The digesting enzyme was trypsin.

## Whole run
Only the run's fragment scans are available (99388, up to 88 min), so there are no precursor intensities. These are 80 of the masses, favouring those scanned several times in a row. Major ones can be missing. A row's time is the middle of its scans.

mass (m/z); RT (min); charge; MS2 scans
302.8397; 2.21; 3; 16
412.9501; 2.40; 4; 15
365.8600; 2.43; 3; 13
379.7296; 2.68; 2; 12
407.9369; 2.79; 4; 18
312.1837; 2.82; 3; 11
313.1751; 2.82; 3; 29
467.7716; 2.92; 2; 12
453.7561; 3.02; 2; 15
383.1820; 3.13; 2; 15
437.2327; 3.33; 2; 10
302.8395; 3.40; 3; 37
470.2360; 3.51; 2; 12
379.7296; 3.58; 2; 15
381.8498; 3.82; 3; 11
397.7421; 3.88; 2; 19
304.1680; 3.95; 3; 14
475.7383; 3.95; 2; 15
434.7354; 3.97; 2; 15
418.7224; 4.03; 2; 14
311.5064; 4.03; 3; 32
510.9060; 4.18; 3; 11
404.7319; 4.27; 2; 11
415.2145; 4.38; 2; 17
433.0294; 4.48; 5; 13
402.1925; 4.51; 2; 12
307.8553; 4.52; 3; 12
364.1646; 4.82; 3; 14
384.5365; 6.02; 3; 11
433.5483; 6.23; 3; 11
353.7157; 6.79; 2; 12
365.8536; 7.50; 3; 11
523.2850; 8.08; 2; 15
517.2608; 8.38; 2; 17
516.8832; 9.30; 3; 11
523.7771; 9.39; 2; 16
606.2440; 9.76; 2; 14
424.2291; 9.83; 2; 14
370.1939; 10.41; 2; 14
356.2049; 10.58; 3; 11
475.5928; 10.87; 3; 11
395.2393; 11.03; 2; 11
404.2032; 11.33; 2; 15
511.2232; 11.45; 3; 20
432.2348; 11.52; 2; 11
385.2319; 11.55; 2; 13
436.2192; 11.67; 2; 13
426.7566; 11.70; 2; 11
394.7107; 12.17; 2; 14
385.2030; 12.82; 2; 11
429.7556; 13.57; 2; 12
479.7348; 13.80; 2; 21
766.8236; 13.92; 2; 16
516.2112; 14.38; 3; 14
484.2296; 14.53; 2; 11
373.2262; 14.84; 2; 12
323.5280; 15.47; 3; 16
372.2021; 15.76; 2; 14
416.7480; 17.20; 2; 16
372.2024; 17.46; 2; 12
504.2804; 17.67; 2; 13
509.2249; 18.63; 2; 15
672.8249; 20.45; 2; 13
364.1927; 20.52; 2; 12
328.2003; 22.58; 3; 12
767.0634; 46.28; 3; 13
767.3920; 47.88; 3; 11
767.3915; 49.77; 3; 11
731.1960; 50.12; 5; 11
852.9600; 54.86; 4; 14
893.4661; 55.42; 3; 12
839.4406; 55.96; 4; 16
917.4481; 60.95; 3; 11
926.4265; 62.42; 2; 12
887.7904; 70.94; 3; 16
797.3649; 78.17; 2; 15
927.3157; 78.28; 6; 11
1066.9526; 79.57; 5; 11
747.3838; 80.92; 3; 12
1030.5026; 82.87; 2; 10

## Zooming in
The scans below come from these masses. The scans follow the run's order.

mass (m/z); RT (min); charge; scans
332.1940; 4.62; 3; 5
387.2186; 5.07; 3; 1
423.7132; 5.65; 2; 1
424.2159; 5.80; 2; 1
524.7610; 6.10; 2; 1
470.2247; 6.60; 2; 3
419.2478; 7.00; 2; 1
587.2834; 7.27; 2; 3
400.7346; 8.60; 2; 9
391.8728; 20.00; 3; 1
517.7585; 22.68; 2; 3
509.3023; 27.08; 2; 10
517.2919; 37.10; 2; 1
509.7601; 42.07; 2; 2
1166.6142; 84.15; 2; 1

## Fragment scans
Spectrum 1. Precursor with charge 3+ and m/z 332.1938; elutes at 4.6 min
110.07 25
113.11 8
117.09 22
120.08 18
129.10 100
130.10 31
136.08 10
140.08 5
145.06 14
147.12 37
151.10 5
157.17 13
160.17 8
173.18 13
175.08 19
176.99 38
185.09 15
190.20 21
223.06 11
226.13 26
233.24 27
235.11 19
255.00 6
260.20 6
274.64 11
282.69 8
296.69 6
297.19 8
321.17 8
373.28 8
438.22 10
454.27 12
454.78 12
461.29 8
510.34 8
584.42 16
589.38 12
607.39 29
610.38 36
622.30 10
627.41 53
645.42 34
Ion assignments: {"y(1)-18": 129.10, "y(5)": 607.39, "immonium H": 110.07, "b(2)": 145.06, "y(8)^2": 454.27, "b(6)": 622.30, "y(3)": 373.28, "y(4)": 510.34, "y(2)": 260.20}
Candidate: SGDKPHLLK [90%]

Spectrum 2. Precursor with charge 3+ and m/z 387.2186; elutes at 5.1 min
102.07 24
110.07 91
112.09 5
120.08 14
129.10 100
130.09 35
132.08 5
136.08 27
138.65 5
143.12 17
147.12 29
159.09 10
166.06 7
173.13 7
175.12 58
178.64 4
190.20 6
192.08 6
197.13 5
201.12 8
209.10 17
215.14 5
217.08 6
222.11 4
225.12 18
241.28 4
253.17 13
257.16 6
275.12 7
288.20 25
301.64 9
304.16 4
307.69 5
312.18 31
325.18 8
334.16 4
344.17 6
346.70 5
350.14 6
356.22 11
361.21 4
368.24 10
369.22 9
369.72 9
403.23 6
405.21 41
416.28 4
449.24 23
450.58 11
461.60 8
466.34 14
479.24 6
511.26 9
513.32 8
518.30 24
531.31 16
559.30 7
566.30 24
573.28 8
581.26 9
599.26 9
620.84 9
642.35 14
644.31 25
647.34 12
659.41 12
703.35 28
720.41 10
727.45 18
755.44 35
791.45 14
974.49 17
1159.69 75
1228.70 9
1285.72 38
Ion assignments: {"y(1)": 175.12, "y(3)": 405.21, "b(6)": 755.44, "y(4)": 518.30, "a(6)": 727.45, "b(5)": 642.35, "y(5)": 647.34, "b(6)-18^2": 369.22, "b(4)": 513.32, "b(4)^2": 257.16, "immonium R-17": 112.09, "y(2)": 304.16}
Candidate: RKVEELTER [99%]

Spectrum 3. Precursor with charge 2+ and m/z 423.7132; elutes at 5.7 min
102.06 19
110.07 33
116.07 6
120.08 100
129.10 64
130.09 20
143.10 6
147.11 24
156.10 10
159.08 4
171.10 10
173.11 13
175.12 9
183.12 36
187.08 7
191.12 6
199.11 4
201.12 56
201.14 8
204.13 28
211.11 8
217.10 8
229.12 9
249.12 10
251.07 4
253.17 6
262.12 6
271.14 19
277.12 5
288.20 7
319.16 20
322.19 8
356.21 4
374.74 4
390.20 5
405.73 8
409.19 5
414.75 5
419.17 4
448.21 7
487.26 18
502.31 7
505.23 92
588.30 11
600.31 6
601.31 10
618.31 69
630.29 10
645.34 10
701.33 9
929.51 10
Ion assignments: {"y(5)": 505.23, "y(6)": 618.31, "y(2)": 204.13, "y(3)": 319.16, "y(1)-17": 130.09, "b(2)": 229.12, "b(2)-18": 211.11, "y(4)": 448.21}
Candidate: EVLGEDGK [90%]

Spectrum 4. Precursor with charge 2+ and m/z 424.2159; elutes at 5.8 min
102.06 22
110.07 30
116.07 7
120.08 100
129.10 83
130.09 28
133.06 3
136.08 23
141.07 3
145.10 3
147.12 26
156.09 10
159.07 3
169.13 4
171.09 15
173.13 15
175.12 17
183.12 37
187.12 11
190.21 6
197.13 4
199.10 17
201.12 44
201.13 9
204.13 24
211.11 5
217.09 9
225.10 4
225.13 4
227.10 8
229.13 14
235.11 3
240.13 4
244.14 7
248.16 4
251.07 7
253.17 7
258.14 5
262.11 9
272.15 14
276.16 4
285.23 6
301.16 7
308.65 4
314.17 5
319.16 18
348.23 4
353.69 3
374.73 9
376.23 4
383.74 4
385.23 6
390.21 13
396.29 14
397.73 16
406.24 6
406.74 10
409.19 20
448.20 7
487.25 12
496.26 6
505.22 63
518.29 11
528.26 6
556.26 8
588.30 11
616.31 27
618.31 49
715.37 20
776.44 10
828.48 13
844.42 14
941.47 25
Ion assignments: {"y(5)": 505.22, "y(6)": 618.31, "a(2)": 201.12, "y(2)": 204.13, "y(3)": 319.16, "y(4)": 448.20, "b(2)-18": 211.11}
Candidate: EVLGEDGK picked at isotope +1 [99%]

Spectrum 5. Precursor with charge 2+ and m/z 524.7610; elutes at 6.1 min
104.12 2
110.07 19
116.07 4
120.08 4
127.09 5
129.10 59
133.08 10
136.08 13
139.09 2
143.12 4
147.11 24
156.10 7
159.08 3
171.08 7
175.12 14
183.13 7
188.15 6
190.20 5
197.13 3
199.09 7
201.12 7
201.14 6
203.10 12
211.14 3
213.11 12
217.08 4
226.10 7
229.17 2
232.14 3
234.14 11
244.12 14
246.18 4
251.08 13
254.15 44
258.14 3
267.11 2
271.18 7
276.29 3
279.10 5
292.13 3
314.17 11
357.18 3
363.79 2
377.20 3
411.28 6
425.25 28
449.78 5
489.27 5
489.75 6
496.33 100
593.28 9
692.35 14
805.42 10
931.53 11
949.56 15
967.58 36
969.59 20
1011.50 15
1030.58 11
Ion assignments: {"y(1)": 147.11, "y(6)": 692.35, "y(7)": 805.42, "y(5)": 593.28, "y(2)-18": 258.14, "b(3)": 357.18, "y(3)": 377.20}
Candidate: NEIVSETEK [75%]

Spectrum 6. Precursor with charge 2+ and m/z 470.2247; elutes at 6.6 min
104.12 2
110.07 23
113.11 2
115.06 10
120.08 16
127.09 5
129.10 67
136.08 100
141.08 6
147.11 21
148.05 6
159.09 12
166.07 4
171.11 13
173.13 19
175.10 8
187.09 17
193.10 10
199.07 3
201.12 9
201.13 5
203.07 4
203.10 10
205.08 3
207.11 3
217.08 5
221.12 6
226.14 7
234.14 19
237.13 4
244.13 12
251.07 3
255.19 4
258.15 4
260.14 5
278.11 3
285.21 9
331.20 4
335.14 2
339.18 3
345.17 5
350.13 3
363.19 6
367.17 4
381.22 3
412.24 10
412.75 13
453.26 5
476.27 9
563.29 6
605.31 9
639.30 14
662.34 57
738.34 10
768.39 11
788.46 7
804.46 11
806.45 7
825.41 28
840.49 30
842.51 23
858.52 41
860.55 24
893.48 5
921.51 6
Ion assignments: {"immonium Y": 136.08, "y(6)": 662.34, "y(7)": 825.41, "y(1)": 147.11, "y(2)": 234.14, "y(5)": 605.31, "y(4)": 476.27, "y(3)": 363.19, "y(3)-18": 345.17, "int(YGE)": 350.13, "b(3)": 278.11, "b(4)": 335.14}
Candidate: GGYGELESK [99%]

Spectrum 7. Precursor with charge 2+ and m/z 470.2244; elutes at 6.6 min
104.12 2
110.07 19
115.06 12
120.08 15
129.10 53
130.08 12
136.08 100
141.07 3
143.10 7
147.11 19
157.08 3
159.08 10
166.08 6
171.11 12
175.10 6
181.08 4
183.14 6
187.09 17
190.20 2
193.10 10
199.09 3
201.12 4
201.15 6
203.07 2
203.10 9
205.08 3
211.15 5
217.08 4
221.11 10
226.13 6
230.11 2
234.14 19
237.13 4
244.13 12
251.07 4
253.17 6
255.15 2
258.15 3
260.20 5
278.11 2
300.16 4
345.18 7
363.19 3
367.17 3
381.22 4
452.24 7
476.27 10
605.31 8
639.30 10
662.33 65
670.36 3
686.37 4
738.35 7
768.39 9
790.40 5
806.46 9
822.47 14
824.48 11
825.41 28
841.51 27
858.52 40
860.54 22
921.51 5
Same precursor as scan 6 and at about the same time. Recurring here: scan 6's b(3), y(1), y(2), y(3), y(4), y(5), y(6) and y(7).
Ion assignments: {"immonium Y": 136.08, "y(6)": 662.33, "y(1)-18": 129.10, "y(7)": 825.41, "y(1)": 147.11, "y(2)": 234.14, "y(4)": 476.27, "y(5)": 605.31, "y(3)-18": 345.18, "int(GEL)": 300.16, "y(3)": 363.19, "b(3)": 278.11}
Candidate: GGYGELESK [99%]

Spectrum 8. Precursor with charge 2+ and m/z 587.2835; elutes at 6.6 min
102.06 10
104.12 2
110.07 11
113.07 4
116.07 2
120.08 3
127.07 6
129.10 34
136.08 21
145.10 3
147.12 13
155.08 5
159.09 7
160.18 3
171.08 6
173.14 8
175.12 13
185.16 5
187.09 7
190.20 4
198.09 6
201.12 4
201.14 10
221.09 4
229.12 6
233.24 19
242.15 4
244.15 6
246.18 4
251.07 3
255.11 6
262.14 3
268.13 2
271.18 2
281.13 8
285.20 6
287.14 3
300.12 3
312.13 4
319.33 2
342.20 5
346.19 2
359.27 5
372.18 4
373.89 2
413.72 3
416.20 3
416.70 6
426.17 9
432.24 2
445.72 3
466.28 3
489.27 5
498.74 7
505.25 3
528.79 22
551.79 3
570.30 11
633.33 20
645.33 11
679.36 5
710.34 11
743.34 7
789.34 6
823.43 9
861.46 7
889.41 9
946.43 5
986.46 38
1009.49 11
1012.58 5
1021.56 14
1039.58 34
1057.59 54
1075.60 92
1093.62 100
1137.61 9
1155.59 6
Ion assignments: {"immonium Y": 136.08, "y(1)": 175.12, "y(5)": 710.34, "y(8)": 1009.49, "immonium E": 102.06, "y(6)": 823.43, "b(2)": 221.09, "y(3)": 466.28, "y(8)^2": 505.25}
Candidate: YGEIEDYKR picked at isotope +1 [80%]

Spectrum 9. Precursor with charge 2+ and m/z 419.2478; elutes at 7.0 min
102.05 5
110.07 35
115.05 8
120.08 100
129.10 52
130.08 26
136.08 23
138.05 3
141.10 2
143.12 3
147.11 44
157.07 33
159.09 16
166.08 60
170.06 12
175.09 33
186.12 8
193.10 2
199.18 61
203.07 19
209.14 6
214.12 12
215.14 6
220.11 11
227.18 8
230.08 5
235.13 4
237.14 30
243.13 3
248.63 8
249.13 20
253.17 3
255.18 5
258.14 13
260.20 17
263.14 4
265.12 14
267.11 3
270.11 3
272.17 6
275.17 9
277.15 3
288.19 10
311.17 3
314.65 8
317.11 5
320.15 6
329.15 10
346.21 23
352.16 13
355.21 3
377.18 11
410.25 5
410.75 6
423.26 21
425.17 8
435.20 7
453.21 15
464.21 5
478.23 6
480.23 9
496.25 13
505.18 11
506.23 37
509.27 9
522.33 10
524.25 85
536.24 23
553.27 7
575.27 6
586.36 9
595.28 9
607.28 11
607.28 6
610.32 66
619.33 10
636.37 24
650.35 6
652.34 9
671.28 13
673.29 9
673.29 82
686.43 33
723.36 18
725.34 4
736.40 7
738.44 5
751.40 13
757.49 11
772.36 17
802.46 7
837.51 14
Ion assignments: {"y(5)": 610.32, "a(2)": 199.18, "y(1)": 147.11, "immonium Y": 136.08, "y(3)": 346.21, "y(2)-17": 258.14, "y(2)": 275.17, "y(4)": 509.27, "b(2)": 227.18}
Candidate: LITYAQK picked at isotope +1 [80%]

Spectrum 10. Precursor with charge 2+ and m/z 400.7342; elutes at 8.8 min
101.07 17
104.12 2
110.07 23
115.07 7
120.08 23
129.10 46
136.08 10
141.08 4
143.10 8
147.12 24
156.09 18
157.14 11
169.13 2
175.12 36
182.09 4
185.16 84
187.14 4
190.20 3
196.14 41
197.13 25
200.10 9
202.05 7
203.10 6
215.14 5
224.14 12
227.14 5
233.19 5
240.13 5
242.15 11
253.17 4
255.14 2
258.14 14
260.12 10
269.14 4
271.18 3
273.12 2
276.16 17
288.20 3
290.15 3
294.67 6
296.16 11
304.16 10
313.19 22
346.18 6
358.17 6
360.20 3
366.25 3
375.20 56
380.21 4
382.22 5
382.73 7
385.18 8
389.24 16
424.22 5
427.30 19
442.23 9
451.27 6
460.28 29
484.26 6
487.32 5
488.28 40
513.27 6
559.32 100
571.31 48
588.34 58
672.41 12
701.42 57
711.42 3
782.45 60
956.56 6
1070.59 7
Ion assignments: {"y(5)": 559.32, "y(3)": 375.20, "y(4)": 488.28, "y(1)": 175.12, "b(3)": 313.19, "a(1)": 101.07, "b(2)-18": 224.14, "y(6)": 672.41, "b(3)-17": 296.16, "b(2)": 242.15, "y(2)": 304.16, "y(3)-17": 358.17}
Candidate: QLALAER [90%]

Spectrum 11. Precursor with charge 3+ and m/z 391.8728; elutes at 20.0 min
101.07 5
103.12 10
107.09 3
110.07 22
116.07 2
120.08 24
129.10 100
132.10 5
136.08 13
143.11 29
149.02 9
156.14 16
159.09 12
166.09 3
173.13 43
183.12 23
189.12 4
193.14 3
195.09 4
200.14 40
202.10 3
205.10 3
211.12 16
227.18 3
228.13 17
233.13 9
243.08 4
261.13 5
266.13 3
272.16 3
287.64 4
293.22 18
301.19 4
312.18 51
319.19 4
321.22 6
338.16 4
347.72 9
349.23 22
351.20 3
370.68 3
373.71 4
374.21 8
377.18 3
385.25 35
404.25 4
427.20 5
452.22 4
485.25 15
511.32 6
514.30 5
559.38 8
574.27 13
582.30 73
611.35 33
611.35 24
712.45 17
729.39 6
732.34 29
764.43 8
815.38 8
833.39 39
Ion assignments: {"y(2)": 312.18, "a(2)": 200.14, "y(7)": 833.39, "y(6)": 732.34, "immonium F": 120.08, "immonium H": 110.07, "b(2)": 228.13, "y(4)": 574.27, "y(7)-18": 815.38, "b(7)-18": 729.39, "y(3)": 427.20, "y(4)^2": 287.64, "y(5)^2": 338.16, "y(3)-18^2": 205.10}
Candidate: INITGTFDHR [99%]

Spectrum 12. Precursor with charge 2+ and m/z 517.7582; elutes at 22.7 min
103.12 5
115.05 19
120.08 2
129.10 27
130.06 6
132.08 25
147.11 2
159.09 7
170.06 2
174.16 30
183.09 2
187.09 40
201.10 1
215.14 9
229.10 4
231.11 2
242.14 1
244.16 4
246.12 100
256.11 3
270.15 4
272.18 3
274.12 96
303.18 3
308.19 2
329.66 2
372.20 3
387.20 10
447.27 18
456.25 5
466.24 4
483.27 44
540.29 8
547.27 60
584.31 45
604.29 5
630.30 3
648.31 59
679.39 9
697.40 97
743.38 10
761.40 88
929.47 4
Ion assignments: {"a(2)": 246.12, "y(7)-64": 697.40, "b(2)": 274.12, "y(7)": 761.40, "y(5)": 547.27, "y(6)": 648.31, "y(6)-64": 584.31, "y(5)-64": 483.27, "b(3)": 387.20, "y(7)-18": 743.38, "int(LT)": 215.14, "immonium W": 159.09, "y(8)-18": 929.47, "y(7)-18^2": 372.20, "y(3)": 303.18, "y(6)-18": 630.30, "b(2)-18": 256.11}
Candidate: SWLTPM(ox)GAR [65%] / SWLTP(ox)MGAR [10%]

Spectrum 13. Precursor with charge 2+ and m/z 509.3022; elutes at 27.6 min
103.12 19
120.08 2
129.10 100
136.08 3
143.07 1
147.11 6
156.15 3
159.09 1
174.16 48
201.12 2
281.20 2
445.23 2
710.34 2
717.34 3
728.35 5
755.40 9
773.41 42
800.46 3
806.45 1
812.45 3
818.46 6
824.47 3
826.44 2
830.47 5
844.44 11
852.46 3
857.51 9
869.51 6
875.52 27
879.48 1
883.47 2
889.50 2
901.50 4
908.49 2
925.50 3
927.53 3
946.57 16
Ion assignments: none made
Candidate: no confident match

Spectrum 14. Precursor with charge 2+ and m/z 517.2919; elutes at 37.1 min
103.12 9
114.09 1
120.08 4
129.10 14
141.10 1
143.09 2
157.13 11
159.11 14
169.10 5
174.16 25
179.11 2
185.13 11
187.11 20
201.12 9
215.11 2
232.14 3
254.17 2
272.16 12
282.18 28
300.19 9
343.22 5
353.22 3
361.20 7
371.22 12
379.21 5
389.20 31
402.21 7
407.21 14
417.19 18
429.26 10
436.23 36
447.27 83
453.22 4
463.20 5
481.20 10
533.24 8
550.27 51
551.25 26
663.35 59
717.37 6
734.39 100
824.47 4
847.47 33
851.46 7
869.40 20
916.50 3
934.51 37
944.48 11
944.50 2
Ion assignments: {"y(7)": 734.39, "y(6)": 663.35, "y(5)": 550.27, "y(9)": 934.51, "y(4)": 436.23, "y(8)": 847.47, "b(3)-18": 282.18, "b(2)": 187.11, "a(2)": 159.11, "int(IA)": 185.13, "int(SI)": 201.12, "b(3)": 300.19, "y(5)-17": 533.24, "y(7)-17": 717.37, "y(3)": 379.21, "b(2)-18": 169.10, "immonium F": 120.08, "y(9)-18": 916.50, "y(2)": 232.14, "b(4)-18": 353.22, "y(2)-17": 215.11}
Candidate: VSIAINGFGR [99%]

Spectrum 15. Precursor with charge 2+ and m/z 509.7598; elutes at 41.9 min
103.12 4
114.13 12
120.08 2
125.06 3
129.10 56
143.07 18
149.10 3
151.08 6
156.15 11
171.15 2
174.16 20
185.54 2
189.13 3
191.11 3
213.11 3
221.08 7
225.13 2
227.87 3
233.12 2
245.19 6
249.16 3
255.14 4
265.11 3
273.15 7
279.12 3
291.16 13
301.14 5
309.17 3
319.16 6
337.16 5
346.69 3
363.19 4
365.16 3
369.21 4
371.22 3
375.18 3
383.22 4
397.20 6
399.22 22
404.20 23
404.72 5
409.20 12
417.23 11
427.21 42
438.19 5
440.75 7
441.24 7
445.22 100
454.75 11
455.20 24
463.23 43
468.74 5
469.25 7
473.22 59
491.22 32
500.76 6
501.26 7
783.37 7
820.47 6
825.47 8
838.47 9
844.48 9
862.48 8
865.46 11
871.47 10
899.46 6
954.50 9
Ion assignments: none made
Candidate: none found

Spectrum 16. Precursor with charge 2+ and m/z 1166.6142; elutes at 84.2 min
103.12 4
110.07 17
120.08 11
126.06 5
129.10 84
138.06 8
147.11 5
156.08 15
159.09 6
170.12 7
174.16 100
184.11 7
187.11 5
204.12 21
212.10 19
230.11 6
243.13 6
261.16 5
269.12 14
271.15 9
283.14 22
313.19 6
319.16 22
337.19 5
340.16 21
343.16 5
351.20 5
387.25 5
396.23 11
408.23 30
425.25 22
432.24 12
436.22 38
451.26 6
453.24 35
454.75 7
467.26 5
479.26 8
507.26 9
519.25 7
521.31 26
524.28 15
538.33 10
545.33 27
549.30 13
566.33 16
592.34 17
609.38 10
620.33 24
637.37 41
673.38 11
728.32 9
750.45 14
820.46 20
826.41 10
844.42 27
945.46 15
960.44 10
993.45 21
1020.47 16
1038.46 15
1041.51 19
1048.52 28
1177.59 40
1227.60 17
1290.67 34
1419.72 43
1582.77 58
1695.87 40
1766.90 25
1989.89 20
Ion assignments: {"y(1)-18": 129.10, "y(13)": 1582.77, "y(12)": 1419.72, "b(7)": 637.37, "y(10)": 1177.59, "y(14)": 1695.87, "b(5)-17": 436.22, "b(5)": 453.24, "y(11)": 1290.67, "y(5)": 545.33, "y(15)": 1766.90, "b(7)-17": 620.33, "a(5)": 425.25, "y(3)": 319.16, "int(PNA)": 283.14, "int(GPNA)": 340.16, "y(7)": 820.46, "int(PN)": 212.10, "b(6)": 566.33, "int(GPN)": 269.12, "b(8)": 750.45, "b(6)-17": 549.30, "y(4)": 432.24, "immonium F": 120.08, "y(6)": 673.38, "int(PNAL)": 396.23, "a(6)": 538.33, "int(PN-28)": 184.11, "int(EI)": 243.13, "int(PNALA)": 467.26, "y(2)-17": 187.11, "y(1)": 147.11}
Candidate: LGPNALALYEIENNFQLLDGK [99%]

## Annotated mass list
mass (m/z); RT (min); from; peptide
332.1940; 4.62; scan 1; SGDKPHLLK
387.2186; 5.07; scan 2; RKVEELTER
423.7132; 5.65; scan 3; EVLGEDGK
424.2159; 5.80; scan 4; EVLGEDGK picked at isotope +1
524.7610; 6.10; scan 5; NEIVSETEK (uncertain)
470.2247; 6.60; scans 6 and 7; GGYGELESK
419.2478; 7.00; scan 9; LITYAQK picked at isotope +1 (uncertain)
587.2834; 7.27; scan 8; YGEIEDYKR picked at isotope +1 (uncertain)
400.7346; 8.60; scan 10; QLALAER
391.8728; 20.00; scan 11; INITGTFDHR
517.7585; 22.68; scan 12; SWLTPM(ox)GAR (uncertain)
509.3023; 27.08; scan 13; unknown
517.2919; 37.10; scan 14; VSIAINGFGR
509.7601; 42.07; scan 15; unknown
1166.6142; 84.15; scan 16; LGPNALALYEIENNFQLLDGK